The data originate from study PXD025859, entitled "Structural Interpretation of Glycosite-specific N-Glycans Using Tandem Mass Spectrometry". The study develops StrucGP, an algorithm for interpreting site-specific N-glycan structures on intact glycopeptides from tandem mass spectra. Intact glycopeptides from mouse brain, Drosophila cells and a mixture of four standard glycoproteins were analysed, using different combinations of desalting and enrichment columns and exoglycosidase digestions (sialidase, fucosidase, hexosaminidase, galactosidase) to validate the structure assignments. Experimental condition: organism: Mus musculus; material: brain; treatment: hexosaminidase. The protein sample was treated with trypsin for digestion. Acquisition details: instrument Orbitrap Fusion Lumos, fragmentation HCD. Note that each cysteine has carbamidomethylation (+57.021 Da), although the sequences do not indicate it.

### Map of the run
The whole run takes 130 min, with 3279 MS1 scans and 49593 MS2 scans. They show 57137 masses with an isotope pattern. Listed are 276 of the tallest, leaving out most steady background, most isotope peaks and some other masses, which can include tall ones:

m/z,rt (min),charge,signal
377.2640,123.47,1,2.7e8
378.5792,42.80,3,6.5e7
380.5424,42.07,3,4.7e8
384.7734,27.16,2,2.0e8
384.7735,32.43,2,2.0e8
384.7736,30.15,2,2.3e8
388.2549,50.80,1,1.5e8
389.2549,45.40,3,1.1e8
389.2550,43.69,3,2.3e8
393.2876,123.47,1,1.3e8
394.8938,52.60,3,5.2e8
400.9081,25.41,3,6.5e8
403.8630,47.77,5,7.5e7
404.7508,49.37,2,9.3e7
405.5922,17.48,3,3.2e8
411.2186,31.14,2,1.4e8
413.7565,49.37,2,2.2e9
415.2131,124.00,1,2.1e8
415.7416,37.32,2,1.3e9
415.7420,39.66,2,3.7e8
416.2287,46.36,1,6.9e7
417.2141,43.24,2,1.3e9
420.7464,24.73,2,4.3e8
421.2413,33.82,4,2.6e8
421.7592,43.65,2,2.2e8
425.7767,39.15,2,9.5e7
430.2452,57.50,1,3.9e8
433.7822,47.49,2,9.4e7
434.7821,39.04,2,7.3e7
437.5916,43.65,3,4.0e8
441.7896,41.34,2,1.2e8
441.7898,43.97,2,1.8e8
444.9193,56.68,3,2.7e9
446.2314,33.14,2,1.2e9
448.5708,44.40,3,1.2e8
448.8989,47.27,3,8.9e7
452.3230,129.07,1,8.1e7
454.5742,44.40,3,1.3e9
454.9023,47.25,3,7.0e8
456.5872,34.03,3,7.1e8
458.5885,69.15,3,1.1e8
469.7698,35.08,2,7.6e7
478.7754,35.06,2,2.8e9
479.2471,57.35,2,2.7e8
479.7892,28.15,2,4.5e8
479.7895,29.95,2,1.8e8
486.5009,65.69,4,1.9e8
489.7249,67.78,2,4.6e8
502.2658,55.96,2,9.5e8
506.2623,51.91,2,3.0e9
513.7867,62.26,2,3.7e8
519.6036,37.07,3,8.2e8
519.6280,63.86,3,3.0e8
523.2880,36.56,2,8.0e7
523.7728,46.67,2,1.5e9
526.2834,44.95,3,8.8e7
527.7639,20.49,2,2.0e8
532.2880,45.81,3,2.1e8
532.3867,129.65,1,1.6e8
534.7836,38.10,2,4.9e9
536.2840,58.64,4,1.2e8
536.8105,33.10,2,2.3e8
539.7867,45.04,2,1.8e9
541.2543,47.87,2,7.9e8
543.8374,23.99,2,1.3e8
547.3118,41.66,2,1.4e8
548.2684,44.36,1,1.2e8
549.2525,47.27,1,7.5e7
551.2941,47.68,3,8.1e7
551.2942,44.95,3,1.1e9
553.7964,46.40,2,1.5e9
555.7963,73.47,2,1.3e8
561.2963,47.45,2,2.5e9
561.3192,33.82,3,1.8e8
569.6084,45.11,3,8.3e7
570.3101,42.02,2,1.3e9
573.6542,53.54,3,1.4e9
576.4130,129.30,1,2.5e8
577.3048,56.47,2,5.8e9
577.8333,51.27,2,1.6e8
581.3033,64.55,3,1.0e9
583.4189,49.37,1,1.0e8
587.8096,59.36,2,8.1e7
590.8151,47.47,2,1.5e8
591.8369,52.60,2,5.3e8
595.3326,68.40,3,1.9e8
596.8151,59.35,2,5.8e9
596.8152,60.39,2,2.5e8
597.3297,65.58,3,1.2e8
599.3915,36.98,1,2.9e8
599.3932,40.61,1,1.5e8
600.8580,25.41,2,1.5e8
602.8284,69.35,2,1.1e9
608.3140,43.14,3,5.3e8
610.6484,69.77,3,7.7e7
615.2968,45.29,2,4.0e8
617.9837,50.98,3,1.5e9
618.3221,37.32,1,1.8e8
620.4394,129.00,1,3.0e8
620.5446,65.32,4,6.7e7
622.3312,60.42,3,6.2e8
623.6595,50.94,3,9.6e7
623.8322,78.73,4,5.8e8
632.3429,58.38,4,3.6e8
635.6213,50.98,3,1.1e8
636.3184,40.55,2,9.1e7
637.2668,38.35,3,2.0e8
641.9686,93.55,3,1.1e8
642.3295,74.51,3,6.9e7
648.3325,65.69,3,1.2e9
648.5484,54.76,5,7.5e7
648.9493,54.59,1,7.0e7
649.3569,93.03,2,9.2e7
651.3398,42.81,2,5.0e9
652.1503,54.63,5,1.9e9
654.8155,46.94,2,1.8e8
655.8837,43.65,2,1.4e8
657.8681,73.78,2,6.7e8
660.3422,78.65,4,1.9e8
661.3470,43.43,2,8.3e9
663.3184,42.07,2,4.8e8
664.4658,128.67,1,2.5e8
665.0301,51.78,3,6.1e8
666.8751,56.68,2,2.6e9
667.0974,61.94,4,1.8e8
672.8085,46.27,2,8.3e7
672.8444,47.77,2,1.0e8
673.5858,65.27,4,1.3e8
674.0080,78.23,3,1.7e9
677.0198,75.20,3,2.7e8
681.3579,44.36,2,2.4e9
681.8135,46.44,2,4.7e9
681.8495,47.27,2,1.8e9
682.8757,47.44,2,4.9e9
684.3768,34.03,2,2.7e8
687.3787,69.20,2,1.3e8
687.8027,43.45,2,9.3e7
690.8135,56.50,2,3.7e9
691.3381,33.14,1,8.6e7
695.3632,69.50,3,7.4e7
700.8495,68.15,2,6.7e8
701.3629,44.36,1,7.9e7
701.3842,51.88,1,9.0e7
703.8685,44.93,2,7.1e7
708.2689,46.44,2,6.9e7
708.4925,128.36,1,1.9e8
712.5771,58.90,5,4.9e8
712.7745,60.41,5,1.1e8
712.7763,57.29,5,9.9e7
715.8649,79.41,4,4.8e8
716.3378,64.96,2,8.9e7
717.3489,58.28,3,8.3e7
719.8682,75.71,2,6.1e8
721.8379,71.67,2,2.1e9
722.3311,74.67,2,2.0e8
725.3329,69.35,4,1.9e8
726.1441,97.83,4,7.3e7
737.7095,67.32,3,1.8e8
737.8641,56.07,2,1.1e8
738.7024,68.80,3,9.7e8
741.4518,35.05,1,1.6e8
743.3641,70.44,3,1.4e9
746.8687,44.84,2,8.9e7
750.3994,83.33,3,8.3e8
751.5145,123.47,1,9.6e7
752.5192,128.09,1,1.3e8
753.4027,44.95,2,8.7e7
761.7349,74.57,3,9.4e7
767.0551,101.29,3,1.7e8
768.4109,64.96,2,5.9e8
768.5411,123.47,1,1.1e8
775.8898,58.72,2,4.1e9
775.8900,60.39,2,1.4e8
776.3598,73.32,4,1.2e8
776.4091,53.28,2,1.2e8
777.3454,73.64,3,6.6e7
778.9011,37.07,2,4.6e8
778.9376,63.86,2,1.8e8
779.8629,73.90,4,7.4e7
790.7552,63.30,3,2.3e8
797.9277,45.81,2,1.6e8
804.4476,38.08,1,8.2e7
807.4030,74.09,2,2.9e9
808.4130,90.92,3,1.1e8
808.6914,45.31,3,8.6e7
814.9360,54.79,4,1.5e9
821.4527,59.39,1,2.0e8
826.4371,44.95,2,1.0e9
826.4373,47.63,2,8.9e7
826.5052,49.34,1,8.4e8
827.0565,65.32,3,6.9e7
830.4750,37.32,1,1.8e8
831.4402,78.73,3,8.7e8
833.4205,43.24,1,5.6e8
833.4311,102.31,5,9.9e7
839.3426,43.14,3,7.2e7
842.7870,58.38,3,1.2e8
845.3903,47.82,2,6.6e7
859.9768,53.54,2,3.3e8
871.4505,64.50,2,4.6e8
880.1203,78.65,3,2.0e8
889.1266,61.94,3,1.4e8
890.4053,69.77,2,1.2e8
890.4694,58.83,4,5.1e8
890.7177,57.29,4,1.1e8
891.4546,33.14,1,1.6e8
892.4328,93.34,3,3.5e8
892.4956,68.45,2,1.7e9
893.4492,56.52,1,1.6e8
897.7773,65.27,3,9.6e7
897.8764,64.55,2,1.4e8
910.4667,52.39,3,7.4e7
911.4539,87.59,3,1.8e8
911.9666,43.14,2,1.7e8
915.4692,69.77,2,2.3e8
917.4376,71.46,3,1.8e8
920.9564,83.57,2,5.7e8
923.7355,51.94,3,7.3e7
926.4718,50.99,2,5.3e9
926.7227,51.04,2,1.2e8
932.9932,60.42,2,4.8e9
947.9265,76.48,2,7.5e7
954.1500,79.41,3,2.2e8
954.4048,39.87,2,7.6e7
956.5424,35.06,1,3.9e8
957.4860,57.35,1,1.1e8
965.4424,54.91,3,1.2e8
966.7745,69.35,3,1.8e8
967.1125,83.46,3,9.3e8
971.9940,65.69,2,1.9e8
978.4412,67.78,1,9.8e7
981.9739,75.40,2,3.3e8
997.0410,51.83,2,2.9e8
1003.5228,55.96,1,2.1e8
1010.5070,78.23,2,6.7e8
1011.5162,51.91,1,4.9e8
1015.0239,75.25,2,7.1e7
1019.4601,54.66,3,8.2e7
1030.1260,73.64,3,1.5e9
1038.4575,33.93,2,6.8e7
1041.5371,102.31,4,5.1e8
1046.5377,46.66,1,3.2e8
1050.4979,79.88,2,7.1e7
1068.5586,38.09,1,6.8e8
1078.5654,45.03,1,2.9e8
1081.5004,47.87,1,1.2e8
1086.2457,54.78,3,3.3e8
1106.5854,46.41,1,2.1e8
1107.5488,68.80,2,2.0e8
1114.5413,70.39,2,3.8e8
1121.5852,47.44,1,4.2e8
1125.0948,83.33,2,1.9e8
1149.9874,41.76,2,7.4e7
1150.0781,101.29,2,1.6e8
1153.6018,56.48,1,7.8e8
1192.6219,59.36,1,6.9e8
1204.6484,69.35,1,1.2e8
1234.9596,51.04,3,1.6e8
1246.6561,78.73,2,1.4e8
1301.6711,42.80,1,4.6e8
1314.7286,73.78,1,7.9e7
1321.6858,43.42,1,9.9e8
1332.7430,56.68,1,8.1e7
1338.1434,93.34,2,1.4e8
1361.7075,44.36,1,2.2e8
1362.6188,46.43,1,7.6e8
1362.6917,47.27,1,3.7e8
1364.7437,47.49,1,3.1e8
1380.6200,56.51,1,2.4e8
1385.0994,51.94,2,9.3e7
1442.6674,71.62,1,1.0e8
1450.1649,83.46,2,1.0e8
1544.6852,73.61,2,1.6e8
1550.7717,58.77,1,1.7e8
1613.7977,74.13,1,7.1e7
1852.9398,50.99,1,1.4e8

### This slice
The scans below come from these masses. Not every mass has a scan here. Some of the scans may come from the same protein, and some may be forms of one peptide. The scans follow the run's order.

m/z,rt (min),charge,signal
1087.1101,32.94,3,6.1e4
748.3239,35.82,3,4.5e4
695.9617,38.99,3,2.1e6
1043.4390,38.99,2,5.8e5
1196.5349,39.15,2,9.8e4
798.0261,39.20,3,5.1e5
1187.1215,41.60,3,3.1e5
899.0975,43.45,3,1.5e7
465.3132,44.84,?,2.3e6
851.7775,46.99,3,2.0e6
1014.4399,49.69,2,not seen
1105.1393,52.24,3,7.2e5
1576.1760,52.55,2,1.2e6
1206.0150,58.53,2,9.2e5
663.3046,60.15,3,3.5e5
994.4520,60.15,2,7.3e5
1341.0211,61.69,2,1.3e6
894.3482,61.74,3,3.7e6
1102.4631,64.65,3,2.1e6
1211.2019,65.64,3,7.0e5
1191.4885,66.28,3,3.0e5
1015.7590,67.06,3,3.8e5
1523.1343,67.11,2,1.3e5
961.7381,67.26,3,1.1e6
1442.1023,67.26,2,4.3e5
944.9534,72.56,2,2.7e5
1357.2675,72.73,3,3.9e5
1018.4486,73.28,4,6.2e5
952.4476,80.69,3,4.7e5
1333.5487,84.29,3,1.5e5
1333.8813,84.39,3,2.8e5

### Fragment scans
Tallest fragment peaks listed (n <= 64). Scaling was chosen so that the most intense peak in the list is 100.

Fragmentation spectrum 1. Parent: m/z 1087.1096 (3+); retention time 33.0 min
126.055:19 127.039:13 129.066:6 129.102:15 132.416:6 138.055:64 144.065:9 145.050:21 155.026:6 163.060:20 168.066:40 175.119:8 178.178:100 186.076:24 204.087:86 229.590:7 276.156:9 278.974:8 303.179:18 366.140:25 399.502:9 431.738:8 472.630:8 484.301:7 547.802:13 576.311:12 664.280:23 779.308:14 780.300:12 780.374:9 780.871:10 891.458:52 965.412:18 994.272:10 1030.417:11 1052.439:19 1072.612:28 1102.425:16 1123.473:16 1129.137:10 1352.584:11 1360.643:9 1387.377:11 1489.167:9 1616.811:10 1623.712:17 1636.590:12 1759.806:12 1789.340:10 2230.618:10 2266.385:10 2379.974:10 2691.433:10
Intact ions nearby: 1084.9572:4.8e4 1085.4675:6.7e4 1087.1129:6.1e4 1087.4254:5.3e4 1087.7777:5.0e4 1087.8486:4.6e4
Ion assignments:
664.280  y6
1052.439  y10
965.412  y9
1623.712  y16
1102.425  b10
1123.473  y11
129.102  y1-H2O
779.308  y7
1636.590  b15
1352.584  y13
276.156  y2
Possible sequences:
- TETSSN[+0.9840]HSQESGCETPSSTQASSVN[+0.9840]GTDDEK | 0.55
- TETSSNHSQ[+0.9840]ESGCETPSSTQASSVN[+0.9840]GTDDEK | 0.25
- another sequence or form | 0.20
Positional isomers that this scan does not fully resolve.
Source protein: Homer protein homolog 2 (Homer2, Q9QWW1), if the peptide is right

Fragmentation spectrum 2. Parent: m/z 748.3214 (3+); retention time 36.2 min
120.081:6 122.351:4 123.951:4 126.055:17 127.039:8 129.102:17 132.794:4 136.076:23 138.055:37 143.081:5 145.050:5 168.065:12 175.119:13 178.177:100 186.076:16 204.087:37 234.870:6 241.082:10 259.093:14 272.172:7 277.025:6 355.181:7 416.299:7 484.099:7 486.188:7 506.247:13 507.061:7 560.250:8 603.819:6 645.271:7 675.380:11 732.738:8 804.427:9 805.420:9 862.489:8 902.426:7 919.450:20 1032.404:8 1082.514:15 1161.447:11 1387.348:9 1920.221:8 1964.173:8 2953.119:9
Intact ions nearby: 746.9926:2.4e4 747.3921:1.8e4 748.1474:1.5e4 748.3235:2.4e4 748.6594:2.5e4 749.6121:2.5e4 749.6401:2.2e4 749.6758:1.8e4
Ion assignments:
136.076  immonium Y
919.450  y8
1082.514  y9
175.119  y1
1161.447  b9
675.380  y6
804.427  y7
1032.404  b8
645.271  b5
902.426  y8-NH3
416.299  y3
Possible sequences:
- KEEEEEEEEYDEGSN[+0.9840]LKR | 0.85
- another sequence or form | 0.15
Source protein: Malectin (Mlec, Q6ZQI3)

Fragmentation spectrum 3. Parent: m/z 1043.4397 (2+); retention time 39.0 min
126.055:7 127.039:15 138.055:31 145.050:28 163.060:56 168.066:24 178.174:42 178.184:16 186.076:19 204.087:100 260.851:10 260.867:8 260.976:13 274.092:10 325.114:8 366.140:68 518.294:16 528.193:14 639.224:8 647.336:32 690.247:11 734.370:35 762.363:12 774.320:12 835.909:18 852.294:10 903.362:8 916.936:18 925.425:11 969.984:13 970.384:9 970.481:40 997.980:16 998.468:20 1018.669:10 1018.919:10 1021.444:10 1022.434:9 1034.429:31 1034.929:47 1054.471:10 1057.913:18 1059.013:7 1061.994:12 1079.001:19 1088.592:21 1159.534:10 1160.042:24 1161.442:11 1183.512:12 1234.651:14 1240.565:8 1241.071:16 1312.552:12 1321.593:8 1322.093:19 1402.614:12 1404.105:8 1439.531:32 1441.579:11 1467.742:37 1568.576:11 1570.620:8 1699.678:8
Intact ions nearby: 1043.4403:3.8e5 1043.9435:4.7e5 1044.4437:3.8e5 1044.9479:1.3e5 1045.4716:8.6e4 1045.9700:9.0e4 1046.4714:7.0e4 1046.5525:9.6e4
Compared with scan 2, this peptide measures about 157.08 Da lighter. The peaks in common include scan 2's b9. Moved by the same mass: that scan's y6 to 518.294 (y5 here), y7 to 647.336 (y6 here), y8 to 762.363 (y7 here), y9 to 925.425 (y8 here).
Ion assignments:
1034.929  precursor-NH3++
647.336  y6
1439.531  b11
1034.429  precursor-H2O++
518.294  y5
1183.512  y10
774.320  b6
1312.552  y11
762.363  y7
1161.442  b9
925.425  y8
1568.576  b12
1054.471  y9
970.384  b16++
903.362  b7
1699.678  y14
Possible sequences:
- KEEEEEEEEYDEGSNLK | 0.99
Source protein: Malectin (Mlec, Q6ZQI3)

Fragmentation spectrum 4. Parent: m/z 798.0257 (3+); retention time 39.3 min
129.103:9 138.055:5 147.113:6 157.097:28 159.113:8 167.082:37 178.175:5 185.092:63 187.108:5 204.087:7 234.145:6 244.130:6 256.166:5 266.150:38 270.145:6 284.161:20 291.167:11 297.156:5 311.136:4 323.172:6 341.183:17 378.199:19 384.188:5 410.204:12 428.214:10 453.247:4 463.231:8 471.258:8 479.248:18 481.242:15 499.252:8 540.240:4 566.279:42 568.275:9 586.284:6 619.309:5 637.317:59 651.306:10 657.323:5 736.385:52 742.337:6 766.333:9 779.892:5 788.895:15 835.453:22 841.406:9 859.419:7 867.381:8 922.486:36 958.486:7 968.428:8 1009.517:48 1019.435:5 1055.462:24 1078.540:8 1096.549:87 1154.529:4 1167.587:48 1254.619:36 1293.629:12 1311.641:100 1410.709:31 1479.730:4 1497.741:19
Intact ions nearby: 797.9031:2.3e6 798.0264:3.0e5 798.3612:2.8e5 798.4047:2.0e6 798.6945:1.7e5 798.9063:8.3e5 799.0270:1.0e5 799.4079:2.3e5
Ion assignments:
1055.462  y10
651.306  y6
766.333  y7
867.381  y8
968.428  y9
270.145  b3-H2O
1154.529  y11
Possible sequences:
- SSLSGQSSMSGQTVSTTDSSTSNR | 0.90
Source protein: SAM and SH3 domain-containing protein 1 (Sash1, P59808)

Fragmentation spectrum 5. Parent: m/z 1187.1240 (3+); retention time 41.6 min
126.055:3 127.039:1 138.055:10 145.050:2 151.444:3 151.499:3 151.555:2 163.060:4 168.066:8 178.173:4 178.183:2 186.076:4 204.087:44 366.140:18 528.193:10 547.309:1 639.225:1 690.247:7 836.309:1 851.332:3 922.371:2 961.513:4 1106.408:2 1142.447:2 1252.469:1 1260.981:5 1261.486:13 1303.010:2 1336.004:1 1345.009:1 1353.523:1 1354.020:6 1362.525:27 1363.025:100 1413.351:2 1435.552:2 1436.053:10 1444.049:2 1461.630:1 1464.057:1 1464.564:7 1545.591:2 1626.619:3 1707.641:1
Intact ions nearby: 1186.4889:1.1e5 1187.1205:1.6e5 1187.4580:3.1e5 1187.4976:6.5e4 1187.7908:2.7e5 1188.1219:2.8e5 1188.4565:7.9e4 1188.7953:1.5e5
Ion assignments: no ion series assigned
Possible sequences: unidentified

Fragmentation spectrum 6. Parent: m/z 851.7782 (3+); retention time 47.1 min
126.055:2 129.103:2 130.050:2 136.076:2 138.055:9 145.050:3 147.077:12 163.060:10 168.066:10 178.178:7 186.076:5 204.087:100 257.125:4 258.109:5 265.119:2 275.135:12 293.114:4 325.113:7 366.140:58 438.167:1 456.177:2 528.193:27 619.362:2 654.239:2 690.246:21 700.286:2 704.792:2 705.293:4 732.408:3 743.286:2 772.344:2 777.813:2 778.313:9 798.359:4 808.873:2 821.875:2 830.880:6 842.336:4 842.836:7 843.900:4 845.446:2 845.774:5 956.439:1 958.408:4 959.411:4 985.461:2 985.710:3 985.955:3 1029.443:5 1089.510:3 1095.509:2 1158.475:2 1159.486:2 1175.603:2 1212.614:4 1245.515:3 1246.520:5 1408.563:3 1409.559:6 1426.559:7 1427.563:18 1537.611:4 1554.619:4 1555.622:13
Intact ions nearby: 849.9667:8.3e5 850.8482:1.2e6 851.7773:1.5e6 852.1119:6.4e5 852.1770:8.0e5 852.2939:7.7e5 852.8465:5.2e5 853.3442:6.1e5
Ion assignments: no ion series assigned
Possible sequences: unknown

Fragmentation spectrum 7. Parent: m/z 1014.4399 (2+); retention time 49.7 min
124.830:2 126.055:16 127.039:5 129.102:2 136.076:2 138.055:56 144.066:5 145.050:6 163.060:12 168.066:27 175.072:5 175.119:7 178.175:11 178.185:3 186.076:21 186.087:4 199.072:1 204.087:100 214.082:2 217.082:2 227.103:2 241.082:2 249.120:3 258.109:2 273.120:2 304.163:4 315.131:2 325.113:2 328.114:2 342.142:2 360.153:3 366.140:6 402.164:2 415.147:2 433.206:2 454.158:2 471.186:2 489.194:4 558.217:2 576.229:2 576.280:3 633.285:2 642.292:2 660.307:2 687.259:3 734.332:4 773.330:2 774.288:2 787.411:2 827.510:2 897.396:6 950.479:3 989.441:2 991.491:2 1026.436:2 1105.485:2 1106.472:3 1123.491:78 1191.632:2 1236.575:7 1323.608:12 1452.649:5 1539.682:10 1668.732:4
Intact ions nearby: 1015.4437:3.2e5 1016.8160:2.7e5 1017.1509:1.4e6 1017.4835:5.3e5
Ion assignments:
1123.491  y9
1323.608  y11
1539.682  y13
1236.575  y10
175.119  y1
897.396  y7
1452.649  y12
175.072  b2
304.163  y2
734.332  y6
1668.732  y14
489.194  b5
360.153  b4
1106.472  y9-NH3
687.259  b7-H2O
315.131  int GQE
471.186  b5-H2O
1105.485  y9-H2O
558.217  b6-H2O
402.164  int SGQE
633.285  y5
433.206  y3
214.082  b3-H2O
273.120  int SGQ
136.076  immonium Y
1026.436  y8
576.229  b6
774.288  b8-H2O
342.142  b4-H2O
Possible sequences:
- SSGQESESIPEYTAEEER | 0.99
Source protein: Protein prune homolog 2 (Prune2, Q52KR3)

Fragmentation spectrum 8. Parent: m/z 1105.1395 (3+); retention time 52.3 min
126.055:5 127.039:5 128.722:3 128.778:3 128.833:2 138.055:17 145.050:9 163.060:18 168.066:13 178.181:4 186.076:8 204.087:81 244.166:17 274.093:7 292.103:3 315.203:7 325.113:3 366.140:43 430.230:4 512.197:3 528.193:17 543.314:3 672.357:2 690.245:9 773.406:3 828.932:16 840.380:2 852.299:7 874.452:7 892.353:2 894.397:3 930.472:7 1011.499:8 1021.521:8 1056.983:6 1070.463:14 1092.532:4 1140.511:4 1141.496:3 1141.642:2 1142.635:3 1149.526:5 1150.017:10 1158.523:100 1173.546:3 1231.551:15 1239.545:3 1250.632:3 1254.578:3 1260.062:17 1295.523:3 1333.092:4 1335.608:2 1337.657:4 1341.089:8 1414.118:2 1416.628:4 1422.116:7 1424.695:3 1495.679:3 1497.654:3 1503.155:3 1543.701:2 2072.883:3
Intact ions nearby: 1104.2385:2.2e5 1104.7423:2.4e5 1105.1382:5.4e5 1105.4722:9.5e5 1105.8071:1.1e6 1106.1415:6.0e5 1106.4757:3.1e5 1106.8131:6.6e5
Ion assignments:
1158.523  Y1++
204.087  ox HexNAc
366.140  ox HexHexNAc
1260.062  Y2++
138.055  ox HexNAc fragment
244.166  y2
528.193  ox Hex2HexNAc
1231.551  Y1+Fuc++
168.066  ox HexNAc-2H2O
1021.521  y9
186.076  ox HexNAc-H2O
1341.089  Y3++
315.203  y3
874.452  y8
1422.116  Y4++
1056.983  Y0++
430.230  y4
1333.092  Y2+Fuc++
1337.657  y12
1250.632  y11
1424.695  y13
543.314  y5
773.406  y7
512.197  ox HexHexNAcFuc
894.397  Y3+++
1503.155  Y5++
840.380  Y2+++
672.357  y6
Possible sequences:
- GTNESEASSTQFTTEIDAPK, glycosylated (about 1200 Da of glycan, composition uncertain) | 0.90
Source protein: Tenascin-R (Tnr, Q8BYI9)

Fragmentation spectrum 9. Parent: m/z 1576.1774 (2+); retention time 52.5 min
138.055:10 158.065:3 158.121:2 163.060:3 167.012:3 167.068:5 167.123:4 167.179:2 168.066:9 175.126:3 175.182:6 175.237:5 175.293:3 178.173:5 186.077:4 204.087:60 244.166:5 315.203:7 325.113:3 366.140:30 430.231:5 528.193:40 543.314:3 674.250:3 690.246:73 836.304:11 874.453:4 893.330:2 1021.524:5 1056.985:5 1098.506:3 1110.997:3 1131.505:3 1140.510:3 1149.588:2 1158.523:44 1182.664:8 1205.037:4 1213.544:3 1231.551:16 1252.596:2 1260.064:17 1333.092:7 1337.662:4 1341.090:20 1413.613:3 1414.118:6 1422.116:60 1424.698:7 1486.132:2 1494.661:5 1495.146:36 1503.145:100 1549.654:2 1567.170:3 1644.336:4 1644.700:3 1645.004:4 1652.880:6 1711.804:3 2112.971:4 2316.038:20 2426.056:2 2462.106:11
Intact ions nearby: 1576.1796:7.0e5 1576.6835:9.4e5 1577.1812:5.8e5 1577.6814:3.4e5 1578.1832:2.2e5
Ion assignments:
1503.145  Y5++
1422.116  Y4++
204.087  ox HexNAc
1158.523  Y1++
528.193  ox Hex2HexNAc
366.140  ox HexHexNAc
2316.038  Y1
1341.090  Y3++
1260.064  Y2++
1231.551  Y1+Fuc++
2462.106  Y1+Fuc
138.055  ox HexNAc fragment
168.066  ox HexNAc-2H2O
1424.698  y13
1333.092  Y2+Fuc++
315.203  y3
430.231  y4
244.166  y2
1056.985  Y0++
1021.524  y9
186.077  ox HexNAc-H2O
874.453  y8
1337.662  y12
2112.971  Y0
543.314  y5
1711.804  y16
1149.588  y10
Possible sequences:
- GTN[+1038.3751]ESEASSTQFTTEIDAPK | 0.90
Source protein: Tenascin-R (Tnr, Q8BYI9)

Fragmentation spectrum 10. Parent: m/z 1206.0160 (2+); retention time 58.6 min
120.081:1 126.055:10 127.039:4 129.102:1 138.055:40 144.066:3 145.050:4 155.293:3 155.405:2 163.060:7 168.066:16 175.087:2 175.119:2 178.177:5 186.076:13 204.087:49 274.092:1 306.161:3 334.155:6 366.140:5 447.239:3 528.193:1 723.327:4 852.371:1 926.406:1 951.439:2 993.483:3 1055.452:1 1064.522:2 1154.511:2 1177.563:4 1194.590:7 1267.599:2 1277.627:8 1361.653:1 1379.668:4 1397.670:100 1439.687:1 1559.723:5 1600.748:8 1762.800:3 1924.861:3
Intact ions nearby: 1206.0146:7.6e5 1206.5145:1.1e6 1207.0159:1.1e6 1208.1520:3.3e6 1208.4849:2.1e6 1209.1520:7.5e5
Ion assignments:
1397.670  Y1
204.087  ox HexNAc
138.055  ox HexNAc fragment
168.066  ox HexNAc-2H2O
186.076  ox HexNAc-H2O
1600.748  Y2
1194.590  Y0
334.155  b2
366.140  ox HexHexNAc
144.066  ox HexNAc fragment
1762.800  Y3
306.161  a2
1924.861  Y4
447.239  b3
175.119  y1
120.081  immonium F
528.193  ox Hex2HexNAc
Possible sequences:
- FWLVEGN[+1216.4229]SSR | 0.90
Source protein: Protein sidekick-2 (Sdk2, Q6V4S5)

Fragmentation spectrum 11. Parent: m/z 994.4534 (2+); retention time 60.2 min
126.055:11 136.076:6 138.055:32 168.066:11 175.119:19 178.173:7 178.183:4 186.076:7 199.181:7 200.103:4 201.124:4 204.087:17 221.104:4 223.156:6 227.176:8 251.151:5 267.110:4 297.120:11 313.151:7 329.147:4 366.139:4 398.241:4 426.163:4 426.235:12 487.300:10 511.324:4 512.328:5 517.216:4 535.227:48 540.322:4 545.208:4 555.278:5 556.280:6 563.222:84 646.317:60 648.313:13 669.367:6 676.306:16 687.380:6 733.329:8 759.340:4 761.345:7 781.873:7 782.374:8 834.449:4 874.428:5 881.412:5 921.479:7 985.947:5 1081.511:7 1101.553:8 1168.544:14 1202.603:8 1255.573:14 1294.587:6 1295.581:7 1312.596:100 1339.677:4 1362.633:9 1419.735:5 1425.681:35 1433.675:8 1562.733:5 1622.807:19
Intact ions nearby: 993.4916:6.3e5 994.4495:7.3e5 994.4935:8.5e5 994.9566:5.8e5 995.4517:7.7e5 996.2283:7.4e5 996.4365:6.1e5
Ion assignments:
1312.596  y12
563.222  b5
535.227  a5
1425.681  y13
175.119  y1
676.306  b6
1255.573  y11
1168.544  y10
648.313  a6
297.120  b3
487.300  y4
782.374  y14++ isotope
733.329  b7
1081.511  y9
1295.581  y12-NH3
921.479  y8
781.873  y14++
223.156  int HI-CO
1294.587  y12-H2O
669.367  y6-H2O
687.380  y6
985.947  precursor-NH3++
1562.733  y14
251.151  int HI
267.110  int EH
545.208  b5-H2O
834.449  y7
200.103  int QA
329.147  int AEQ
426.163  b4
Possible sequences:
- [-17.0265]-QGQEHIGSSCSFAEQALR | 0.99
Source protein: Tripartite motif-containing protein 3 (Trim3, Q9R1R2)

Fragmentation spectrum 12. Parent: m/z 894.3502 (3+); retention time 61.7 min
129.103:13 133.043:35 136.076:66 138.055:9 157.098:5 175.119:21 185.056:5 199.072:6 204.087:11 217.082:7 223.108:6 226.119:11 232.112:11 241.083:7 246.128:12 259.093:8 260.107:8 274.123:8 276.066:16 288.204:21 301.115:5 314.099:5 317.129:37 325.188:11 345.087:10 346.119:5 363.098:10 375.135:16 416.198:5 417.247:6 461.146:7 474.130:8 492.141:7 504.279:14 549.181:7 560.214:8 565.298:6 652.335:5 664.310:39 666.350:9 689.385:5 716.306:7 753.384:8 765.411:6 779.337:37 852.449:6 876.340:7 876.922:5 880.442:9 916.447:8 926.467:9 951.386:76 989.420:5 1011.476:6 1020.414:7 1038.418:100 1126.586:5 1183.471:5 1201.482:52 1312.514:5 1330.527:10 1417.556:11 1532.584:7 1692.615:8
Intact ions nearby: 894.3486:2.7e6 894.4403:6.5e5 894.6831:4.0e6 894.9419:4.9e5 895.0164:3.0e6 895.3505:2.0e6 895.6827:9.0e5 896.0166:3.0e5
Ion assignments:
1038.418  y9
951.386  y8
136.076  immonium Y
1201.482  y10
664.310  y5
317.129  b3
779.337  y6
133.043  immonium C(cam)
288.204  y2
175.119  y1
276.066  int CD
375.135  int CVD
504.279  y4
129.103  a2
246.128  int CI-CO
232.112  int VC-CO
1417.556  y12
1330.527  y11
345.087  int CDS-H2O
363.098  int CDS
274.123  int CI
1692.615  y14
260.107  int VC
876.340  b8
492.141  int CDSE
1532.584  y13
217.082  int SE
1020.414  y9-H2O
549.181  int CICD
461.146  int DGQC
716.306  b7
199.072  int SE-H2O
417.247  y3
1183.471  y10-H2O
416.198  b4
346.119  int GQC
157.098  b2
301.115  int DGQ
989.420  b9
1312.514  y22++
Possible sequences:
- GVCVDGQCICDSEYSGDDCSELR | 0.99
Source protein: Tenascin-R (Tnr, Q8BYI9)
Probable co-eluting peptide: TERPVNSAALSPNYDHVVLGGGQEAMDVTTTSTR, 4+, precursor 894.19. Ions: y5 565.298, y7 765.411, y8 880.442, b9 926.467, y9 1011.476, b11 1126.586

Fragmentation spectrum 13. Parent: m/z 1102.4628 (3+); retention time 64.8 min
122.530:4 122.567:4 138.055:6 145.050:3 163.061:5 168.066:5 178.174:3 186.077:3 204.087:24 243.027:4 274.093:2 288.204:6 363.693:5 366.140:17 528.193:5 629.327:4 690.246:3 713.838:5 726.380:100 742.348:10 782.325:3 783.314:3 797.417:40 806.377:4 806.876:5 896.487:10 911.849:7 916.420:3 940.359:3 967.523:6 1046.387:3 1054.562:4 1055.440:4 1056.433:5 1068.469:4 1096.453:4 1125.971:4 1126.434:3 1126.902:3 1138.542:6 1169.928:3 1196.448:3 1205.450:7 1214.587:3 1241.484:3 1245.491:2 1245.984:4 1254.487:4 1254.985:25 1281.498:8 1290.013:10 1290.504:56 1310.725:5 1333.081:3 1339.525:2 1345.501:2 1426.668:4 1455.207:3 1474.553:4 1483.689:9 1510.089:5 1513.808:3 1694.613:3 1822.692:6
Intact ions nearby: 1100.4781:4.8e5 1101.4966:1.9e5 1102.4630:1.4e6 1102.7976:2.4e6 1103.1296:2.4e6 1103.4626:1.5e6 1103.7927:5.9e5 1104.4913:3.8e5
Ion assignments:
726.380  y6
1290.504  b23++
797.417  y7
1254.985  b22++
742.348  y14++
896.487  y8
1483.689  y14
1281.498  b23-H2O++
1205.450  b21++
911.849  b15++
1822.692  b15
967.523  y9
288.204  y2
713.838  y13++
363.693  y6++
1056.433  b9
806.876  y15++ isotope
1245.984  b22-H2O++
1096.453  precursor-H2O+++
1054.562  y10
1426.668  y13
806.377  y15++
629.327  y5
1474.553  b12
783.314  b7
940.359  b16++
1169.928  b20++
916.420  y17++
1214.587  y11
1196.448  b21-H2O++
1345.501  b11
Possible sequences:
- GHCQ[+0.9840]EGLCICEEGYQGPDCSAVAPPEDLR | 0.70
- another sequence or form | 0.30
Source protein: Tenascin-R (Tnr, Q8BYI9), if the peptide is right

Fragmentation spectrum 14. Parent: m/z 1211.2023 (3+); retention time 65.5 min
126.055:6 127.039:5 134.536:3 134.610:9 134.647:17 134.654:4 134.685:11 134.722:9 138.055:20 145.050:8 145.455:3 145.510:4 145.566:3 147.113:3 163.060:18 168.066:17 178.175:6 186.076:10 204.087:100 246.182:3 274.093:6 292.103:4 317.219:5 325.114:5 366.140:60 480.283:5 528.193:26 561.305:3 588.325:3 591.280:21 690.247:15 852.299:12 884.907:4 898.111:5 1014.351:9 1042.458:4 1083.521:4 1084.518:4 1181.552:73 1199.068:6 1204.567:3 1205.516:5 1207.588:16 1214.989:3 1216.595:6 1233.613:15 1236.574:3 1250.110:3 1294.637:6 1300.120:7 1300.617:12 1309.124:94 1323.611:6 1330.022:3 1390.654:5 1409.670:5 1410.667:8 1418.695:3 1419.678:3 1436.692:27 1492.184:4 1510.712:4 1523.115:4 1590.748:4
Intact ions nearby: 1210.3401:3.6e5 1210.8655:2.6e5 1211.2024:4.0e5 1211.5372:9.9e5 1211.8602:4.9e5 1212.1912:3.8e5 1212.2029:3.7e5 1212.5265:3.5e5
Ion assignments:
204.087  ox HexNAc
1309.124  Y1++
1181.552  y10
366.140  ox HexHexNAc
528.193  ox Hex2HexNAc
591.280  y10++
138.055  ox HexNAc fragment
168.066  ox HexNAc-2H2O
1207.588  Y0++
1233.613  b11
186.076  ox HexNAc-H2O
1410.667  Y2++
1216.595  b11-NH3
1294.637  y11
317.219  y3
1409.670  y12
480.283  y4
1510.712  y13
147.113  y1
561.305  b5
246.182  y2
Possible sequences:
- ATQLFTN[+1216.4229]QTDIPNM[+15.9949]EDVYAVK isolated at M+1 | 0.90
Source protein: Leucine-rich glioma-inactivated protein 1 (Lgi1, Q9JIA1)

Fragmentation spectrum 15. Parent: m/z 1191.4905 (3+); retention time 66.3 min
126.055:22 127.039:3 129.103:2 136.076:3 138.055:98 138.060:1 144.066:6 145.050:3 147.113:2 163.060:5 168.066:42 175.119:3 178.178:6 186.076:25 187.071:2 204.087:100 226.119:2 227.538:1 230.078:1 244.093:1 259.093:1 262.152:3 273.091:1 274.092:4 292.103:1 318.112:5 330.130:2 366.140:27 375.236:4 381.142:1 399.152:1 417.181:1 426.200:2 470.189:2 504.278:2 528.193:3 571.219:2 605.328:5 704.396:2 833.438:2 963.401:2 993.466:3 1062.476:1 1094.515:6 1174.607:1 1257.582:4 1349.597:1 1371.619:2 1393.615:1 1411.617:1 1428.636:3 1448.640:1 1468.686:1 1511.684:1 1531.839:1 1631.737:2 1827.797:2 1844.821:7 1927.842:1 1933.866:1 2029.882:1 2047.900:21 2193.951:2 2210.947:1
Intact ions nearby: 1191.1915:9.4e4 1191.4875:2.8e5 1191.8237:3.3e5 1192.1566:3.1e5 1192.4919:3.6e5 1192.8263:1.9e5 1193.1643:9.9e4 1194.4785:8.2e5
Ion assignments:
204.087  ox HexNAc
138.055  ox HexNAc fragment
168.066  ox HexNAc-2H2O
366.140  ox HexHexNAc
186.076  ox HexNAc-H2O
2047.900  Y1
1844.821  Y0
1094.515  y9
144.066  ox HexNAc fragment
318.112  b3
605.328  y5
1257.582  y10
375.236  y3
175.119  y1
993.466  y8
528.193  ox Hex2HexNAc
262.152  y2
1428.636  y12
136.076  immonium Y
504.278  y4
2193.951  Y1+Fuc
704.396  y6
833.438  y7
187.071  b2
1371.619  y11
571.219  b6-NH3
417.181  b4
1411.617  y12-NH3
Possible sequences:
- DAMVGNYTCEVTELSR with an N-glycan of about 1728 Da, composition not settled | 0.90
Source protein: Isoform 2 of Leukocyte surface antigen CD47 (Cd47, Q61735-2) (or a close relative)

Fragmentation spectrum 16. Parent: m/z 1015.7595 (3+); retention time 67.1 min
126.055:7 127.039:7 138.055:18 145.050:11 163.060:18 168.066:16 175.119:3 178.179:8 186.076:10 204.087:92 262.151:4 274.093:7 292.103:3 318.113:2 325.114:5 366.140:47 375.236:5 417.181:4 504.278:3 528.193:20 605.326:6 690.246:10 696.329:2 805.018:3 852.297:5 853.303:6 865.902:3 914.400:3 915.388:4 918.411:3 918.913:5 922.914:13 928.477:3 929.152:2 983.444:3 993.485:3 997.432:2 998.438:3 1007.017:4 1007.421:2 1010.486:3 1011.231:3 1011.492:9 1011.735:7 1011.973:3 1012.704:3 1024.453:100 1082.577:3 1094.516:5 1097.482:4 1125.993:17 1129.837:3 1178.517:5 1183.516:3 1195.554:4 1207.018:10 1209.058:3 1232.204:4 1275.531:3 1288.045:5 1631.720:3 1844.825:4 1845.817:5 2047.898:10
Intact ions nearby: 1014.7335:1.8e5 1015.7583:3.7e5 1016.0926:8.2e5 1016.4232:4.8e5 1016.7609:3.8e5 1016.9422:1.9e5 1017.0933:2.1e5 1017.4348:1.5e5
Ion assignments:
1024.453  Y1++
204.087  ox HexNAc
366.140  ox HexHexNAc
528.193  ox Hex2HexNAc
138.055  ox HexNAc fragment
1125.993  Y2++
168.066  ox HexNAc-2H2O
922.914  Y0++
2047.898  Y1
1207.018  Y3++
186.076  ox HexNAc-H2O
605.326  y5
1094.516  y9
1845.817  Y0 isotope
1288.045  Y4++
375.236  y3
262.151  y2
1097.482  Y1+Fuc++
1844.825  Y0
417.181  b4
504.278  y4
805.018  Y3+++
175.119  y1
318.113  b3
Possible sequences:
- DAMVGNYTCEVTELSR carrying about 1200 Da of N-glycan of unsettled composition | 0.90
Source protein: Isoform 2 of Leukocyte surface antigen CD47 (Cd47, Q61735-2) (or a close relative)

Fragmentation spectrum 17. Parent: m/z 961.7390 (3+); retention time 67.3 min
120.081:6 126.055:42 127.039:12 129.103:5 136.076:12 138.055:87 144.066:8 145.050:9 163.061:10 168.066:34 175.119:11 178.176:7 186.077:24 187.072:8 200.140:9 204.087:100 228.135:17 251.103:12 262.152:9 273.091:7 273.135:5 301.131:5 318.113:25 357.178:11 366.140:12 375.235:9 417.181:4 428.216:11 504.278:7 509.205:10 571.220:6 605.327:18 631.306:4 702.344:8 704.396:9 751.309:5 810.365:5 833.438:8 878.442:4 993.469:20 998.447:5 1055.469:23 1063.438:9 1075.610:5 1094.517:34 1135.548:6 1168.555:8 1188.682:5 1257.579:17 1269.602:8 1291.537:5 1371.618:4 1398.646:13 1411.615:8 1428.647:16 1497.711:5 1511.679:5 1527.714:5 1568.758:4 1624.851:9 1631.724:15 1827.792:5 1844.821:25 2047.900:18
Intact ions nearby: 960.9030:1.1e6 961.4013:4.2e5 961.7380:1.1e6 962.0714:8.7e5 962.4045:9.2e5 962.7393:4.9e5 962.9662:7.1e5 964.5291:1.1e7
Ion assignments:
204.087  ox HexNAc
138.055  ox HexNAc fragment
168.066  ox HexNAc-2H2O
1094.517  y9
318.113  b3
1844.821  Y0
186.077  ox HexNAc-H2O
993.469  y8
605.327  y5
2047.900  Y1
1257.579  y10
1428.647  y12
136.076  immonium Y
366.140  ox HexHexNAc
175.119  y1
262.152  y2
704.396  y6
375.235  y3
144.066  ox HexNAc fragment
833.438  y7
187.072  b2
1411.615  y12-NH3
504.278  y4
571.220  b6-NH3
751.309  b7
1527.714  y13
417.181  b4
1371.618  y11
Possible sequences:
- DAMVGNYTCEVTELSR, glycosylated (about 1038 Da of glycan, composition uncertain) | 0.90
Source protein: Isoform 2 of Leukocyte surface antigen CD47 (Cd47, Q61735-2) (or a close relative)

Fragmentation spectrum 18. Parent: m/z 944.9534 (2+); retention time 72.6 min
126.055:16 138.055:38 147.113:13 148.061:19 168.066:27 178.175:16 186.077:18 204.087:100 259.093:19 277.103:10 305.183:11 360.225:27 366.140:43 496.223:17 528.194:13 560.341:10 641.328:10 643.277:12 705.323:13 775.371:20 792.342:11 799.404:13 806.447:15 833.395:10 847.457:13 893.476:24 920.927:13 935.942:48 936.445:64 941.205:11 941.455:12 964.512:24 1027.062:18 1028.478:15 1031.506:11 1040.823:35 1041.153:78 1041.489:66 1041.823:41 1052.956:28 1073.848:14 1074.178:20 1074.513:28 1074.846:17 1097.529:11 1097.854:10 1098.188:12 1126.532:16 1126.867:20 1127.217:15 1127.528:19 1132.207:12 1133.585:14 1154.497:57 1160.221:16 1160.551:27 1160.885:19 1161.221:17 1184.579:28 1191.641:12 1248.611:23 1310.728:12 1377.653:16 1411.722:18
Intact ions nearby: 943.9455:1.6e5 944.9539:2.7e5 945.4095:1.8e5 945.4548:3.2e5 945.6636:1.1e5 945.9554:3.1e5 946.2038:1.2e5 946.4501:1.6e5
Ion assignments:
936.445  precursor-NH3++
935.942  precursor-H2O++
1184.579  y12
1411.722  y15
705.323  b8
147.113  y1
305.183  y3
Possible sequences:
- DFSGAGGIGVFSESSSVASK | 0.90
Source protein: Sodium channel protein type 2 subunit alpha (Scn2a, B1AWN6)

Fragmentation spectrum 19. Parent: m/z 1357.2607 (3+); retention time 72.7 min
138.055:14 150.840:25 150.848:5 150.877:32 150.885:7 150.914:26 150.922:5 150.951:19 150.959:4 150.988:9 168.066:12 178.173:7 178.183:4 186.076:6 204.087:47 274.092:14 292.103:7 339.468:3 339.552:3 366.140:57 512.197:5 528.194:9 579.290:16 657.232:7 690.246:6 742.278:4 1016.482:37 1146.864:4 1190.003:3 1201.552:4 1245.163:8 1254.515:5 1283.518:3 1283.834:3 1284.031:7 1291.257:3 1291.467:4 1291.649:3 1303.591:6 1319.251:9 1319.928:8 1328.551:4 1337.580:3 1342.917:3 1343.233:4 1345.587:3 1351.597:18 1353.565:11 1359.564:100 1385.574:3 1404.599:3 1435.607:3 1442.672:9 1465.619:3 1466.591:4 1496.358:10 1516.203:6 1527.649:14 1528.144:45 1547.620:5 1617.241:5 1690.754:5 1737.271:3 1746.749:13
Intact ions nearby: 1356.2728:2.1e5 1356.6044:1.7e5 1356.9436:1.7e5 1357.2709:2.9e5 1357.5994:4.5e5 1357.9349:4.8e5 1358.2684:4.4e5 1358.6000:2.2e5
Ion assignments:
1528.144  b29++ isotope
1016.482  y9
579.290  y5
1527.649  b29++
1328.551  b14
742.278  b8
1465.619  b15
Possible sequences:
- DNSGSHGSPTSGMLHGVFFSCNTEFNTGQPPQDSPYGR | 0.60
- another sequence or form | 0.40
Source protein: Phytanoyl-CoA hydroxylase-interacting protein (Phyhip, Q8K0S0), if the peptide is right

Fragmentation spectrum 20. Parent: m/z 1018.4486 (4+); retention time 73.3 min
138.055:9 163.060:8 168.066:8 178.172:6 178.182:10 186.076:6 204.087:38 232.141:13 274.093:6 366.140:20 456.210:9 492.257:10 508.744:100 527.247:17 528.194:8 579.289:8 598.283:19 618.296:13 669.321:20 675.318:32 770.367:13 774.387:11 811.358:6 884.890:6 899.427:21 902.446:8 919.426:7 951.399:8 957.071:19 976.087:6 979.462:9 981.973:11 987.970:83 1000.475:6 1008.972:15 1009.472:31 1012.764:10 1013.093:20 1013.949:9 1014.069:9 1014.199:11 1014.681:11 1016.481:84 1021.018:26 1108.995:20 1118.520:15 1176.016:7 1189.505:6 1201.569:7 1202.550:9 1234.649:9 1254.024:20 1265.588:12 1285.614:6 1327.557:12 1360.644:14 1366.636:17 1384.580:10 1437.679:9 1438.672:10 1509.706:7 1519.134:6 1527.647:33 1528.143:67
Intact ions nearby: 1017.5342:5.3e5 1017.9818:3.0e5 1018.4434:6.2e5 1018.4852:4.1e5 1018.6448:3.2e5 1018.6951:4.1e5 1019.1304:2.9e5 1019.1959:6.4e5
Ion assignments:
508.744  y9++
1016.481  y9
1528.143  b29++ isotope
1527.647  b29++
1254.024  b24++
957.071  b27+++
232.141  y2
1327.557  b25++
1384.580  b26++
492.257  y4
579.289  y5
919.426  y8
1201.569  y11
811.358  b17++
976.087  b28+++
1189.505  b23++
884.890  b18++
1519.134  b29-NH3++
Possible sequences:
- DNSGSHGSPTSGMLHGVFFSCNTEFNTGQPPQDSPYGR isolated at M+1 | 0.85
- another sequence or form | 0.15
Source protein: Phytanoyl-CoA hydroxylase-interacting protein (Phyhip, Q8K0S0)

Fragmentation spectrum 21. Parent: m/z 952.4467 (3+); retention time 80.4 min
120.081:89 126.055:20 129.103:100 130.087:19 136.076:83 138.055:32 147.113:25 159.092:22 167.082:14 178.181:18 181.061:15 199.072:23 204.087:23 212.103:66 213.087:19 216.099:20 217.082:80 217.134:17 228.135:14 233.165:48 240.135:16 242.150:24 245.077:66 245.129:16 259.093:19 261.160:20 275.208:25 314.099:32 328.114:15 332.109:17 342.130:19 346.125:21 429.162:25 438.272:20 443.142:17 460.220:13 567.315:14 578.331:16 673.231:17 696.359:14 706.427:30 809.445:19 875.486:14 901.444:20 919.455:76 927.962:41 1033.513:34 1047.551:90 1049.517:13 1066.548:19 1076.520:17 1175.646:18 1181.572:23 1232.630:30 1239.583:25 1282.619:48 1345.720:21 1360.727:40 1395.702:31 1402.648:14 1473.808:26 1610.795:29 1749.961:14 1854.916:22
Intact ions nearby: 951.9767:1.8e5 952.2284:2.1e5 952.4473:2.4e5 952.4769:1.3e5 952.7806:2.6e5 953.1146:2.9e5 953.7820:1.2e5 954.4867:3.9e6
Ion assignments:
129.103  y1-H2O
120.081  immonium F
136.076  immonium Y
217.082  a2
919.455  y15-NH3++
245.077  b2
212.103  int PN
1282.619  y10
927.962  y15++
1033.513  y17++
314.099  b3-H2O
1395.702  y11
1610.795  y13
147.113  y1
275.208  y2
242.150  int QL
1181.572  y9
1854.916  y15
346.125  int ESE
438.272  y3
216.099  int SQ
259.093  int EE
1066.548  y8
130.087  y1-NH3
809.445  y6
217.134  int PF-CO
443.142  b4-H2O
332.109  b3
673.231  b6-H2O
245.129  int PF
328.114  int ESE-H2O
567.315  y4
696.359  y5
1049.517  y8-NH3
460.220  int PFSQ
Possible sequences:
- DESEETVPNPFSQLTDQELEEYKK | 0.99
Source protein: Beta-adducin (Add2, Q9QYB8)

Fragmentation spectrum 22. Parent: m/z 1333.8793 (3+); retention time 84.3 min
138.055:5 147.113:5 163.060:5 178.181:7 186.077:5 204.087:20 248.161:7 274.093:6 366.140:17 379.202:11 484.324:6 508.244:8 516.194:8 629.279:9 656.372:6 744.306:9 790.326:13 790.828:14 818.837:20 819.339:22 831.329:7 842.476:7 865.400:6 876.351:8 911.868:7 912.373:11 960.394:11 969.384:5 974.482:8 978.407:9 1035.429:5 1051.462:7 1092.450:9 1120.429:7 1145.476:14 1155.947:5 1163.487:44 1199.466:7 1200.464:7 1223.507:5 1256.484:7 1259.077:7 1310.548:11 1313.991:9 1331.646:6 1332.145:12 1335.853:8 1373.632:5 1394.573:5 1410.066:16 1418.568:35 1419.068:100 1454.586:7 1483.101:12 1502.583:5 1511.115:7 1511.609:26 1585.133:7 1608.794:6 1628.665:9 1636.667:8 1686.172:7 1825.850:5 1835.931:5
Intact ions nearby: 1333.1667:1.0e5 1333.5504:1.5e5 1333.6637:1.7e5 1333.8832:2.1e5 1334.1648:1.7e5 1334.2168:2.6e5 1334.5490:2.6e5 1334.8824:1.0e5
Ion assignments:
1419.068  y28++
1163.487  b12
1511.609  y31++
819.339  y16++ isotope
818.837  y16++
1410.066  y28-H2O++
1145.476  b12-H2O
790.828  y15++ isotope
790.326  y15++
1483.101  y30++
960.394  b9-H2O
379.202  y3
912.373  y18++ isotope
1310.548  y12
629.279  b6
978.407  b9
1628.665  y33++
1092.450  b11
744.306  b7
1313.991  y26++
876.351  y17++
1636.667  y16
516.194  b5
508.244  y4
248.161  y2
911.868  y18++
1585.133  y32++
1686.172  y34++
1051.462  y9
1256.484  y25++
1454.586  y29++
865.400  y7
1223.507  y11
1035.429  b10
969.384  y19++
1373.632  b14
1502.583  y31-H2O++
147.113  y1
Possible sequences:
- DAEEALDSFGGAPLDN[+0.9840]SADDADADGPGDSGDGEDELEMTK | 0.65
- DAEEALDSFGGAPLDNSADDADADGPGDSGDGEDELEMTK isolated at M+1 | 0.05
- another sequence or form | 0.30
Deamidation and a 13C precursor both add about 1 Da.
Source protein: Voltage-gated potassium channel KCNC1 (Kcnc1, P15388), if the peptide is right

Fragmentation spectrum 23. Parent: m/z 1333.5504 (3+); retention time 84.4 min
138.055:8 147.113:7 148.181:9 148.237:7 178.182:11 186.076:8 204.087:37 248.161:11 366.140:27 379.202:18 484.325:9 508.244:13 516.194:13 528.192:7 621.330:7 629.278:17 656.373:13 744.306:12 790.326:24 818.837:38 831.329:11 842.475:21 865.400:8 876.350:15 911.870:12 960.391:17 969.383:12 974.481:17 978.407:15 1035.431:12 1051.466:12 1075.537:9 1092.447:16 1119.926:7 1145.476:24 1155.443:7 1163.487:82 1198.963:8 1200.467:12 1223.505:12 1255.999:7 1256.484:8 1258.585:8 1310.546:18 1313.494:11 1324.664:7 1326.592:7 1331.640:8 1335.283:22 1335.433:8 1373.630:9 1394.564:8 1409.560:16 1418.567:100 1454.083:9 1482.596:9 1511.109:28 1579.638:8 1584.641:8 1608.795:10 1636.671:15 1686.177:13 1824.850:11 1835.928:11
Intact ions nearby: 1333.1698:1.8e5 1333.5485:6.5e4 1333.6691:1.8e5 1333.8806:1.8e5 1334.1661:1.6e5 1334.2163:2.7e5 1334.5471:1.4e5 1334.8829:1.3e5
Ion assignments:
1418.567  y28++
1163.487  b12
818.837  y16++
1511.109  y31++
1145.476  b12-H2O
790.326  y15++
1310.546  y12
379.202  y3
629.278  b6
960.391  b9-H2O
1409.560  y28-H2O++
1092.447  b11
978.407  b9
876.350  y17++
1636.671  y16
516.194  b5
508.244  y4
1051.466  y9
1223.505  y11
911.870  y18++
744.306  b7
969.383  y19++
1035.431  b10
1313.494  y26++
248.161  y2
1373.630  b14
1482.596  y14
1454.083  y29++
1579.638  y15
1198.963  y24++
1584.641  y32++
865.400  y7
1155.443  y23++
147.113  y1
621.330  y5
1119.926  y22++
Possible sequences:
- DAEEALDSFGGAPLDNSADDADADGPGDSGDGEDELEMTK | 0.99
Source protein: Voltage-gated potassium channel KCNC1 (Kcnc1, P15388)

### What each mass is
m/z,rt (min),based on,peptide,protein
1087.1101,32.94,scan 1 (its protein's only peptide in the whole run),TETSSN[+0.9840]HSQESGCETPSSTQASSVN[+0.9840]GTDDEK (uncertain),"Homer2, if the peptide is right (rests on one peptide)"
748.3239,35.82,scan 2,KEEEEEEEEYDEGSN[+0.9840]LKR,Mlec
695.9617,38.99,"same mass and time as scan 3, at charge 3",KEEEEEEEEYDEGSNLK,Mlec
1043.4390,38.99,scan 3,KEEEEEEEEYDEGSNLK,Mlec
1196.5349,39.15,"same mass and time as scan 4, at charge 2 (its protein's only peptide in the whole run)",SSLSGQSSMSGQTVSTTDSSTSNR,Sash1 (rests on one peptide)
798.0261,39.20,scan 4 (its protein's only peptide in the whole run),SSLSGQSSMSGQTVSTTDSSTSNR,Sash1 (rests on one peptide)
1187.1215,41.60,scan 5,unknown,-
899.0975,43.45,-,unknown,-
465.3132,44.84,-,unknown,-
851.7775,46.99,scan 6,unknown,-
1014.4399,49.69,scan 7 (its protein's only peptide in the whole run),SSGQESESIPEYTAEEER,Prune2 (rests on one peptide)
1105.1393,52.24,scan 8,GTNESEASSTQFTTEIDAPK plus an N-glycan near 1200 Da; its composition is open,Tnr
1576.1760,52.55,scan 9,GTN[+1038.3751]ESEASSTQFTTEIDAPK,Tnr
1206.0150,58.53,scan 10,FWLVEGN[+1216.4229]SSR,Sdk2
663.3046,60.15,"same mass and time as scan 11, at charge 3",[-17.0265]-QGQEHIGSSCSFAEQALR,Trim3
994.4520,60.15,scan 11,[-17.0265]-QGQEHIGSSCSFAEQALR,Trim3
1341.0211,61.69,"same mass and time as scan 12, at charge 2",GVCVDGQCICDSEYSGDDCSELR,Tnr
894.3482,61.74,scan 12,GVCVDGQCICDSEYSGDDCSELR,Tnr
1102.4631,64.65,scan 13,GHCQ[+0.9840]EGLCICEEGYQGPDCSAVAPPEDLR (uncertain),"Tnr, if the peptide is right"
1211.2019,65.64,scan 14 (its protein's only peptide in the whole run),ATQLFTN[+1216.4229]QTDIPNM[+15.9949]EDVYAVK isolated at M+1,Lgi1 (rests on one peptide)
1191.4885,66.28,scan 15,DAMVGNYTCEVTELSR plus an N-glycan near 1728 Da; its composition is open,Cd47 (or a close relative)
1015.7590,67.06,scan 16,"DAMVGNYTCEVTELSR with an N-glycan of about 1200 Da, composition not settled",Cd47 (or a close relative)
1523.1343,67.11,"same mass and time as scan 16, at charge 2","DAMVGNYTCEVTELSR, glycosylated (about 1200 Da of glycan, composition uncertain)",Cd47 (or a close relative)
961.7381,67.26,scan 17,"DAMVGNYTCEVTELSR, glycosylated (about 1038 Da of glycan, composition uncertain)",Cd47 (or a close relative)
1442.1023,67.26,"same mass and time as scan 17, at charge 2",DAMVGNYTCEVTELSR carrying about 1038 Da of N-glycan of unsettled composition,Cd47 (or a close relative)
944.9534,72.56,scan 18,DFSGAGGIGVFSESSSVASK,Scn2a
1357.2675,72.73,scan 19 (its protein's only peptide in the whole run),DNSGSHGSPTSGMLHGVFFSCNTEFNTGQPPQDSPYGR (uncertain),"Phyhip, if the peptide is right (rests on one peptide)"
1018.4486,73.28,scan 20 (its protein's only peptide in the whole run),DNSGSHGSPTSGMLHGVFFSCNTEFNTGQPPQDSPYGR isolated at M+1,Phyhip (rests on one peptide)
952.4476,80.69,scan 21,DESEETVPNPFSQLTDQELEEYKK,Add2
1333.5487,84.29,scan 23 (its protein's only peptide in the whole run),DAEEALDSFGGAPLDNSADDADADGPGDSGDGEDELEMTK,Kcnc1 (rests on one peptide)
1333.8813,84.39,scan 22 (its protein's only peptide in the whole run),DAEEALDSFGGAPLDN[+0.9840]SADDADADGPGDSGDGEDELEMTK (uncertain),"Kcnc1, if the peptide is right (rests on one peptide)"

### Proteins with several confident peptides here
- Scans 2 and 3: 2 peptides of Malectin (Mlec, Q6ZQI3). These scans cover residues 229-246 of its 291 residues.
- Scans 8, 9 and 12: 2 peptides of Tenascin-R (Tnr, Q8BYI9). These scans cover residues 212-234 and 579-598 of its 1358 residues. Scan 13 may belong here too.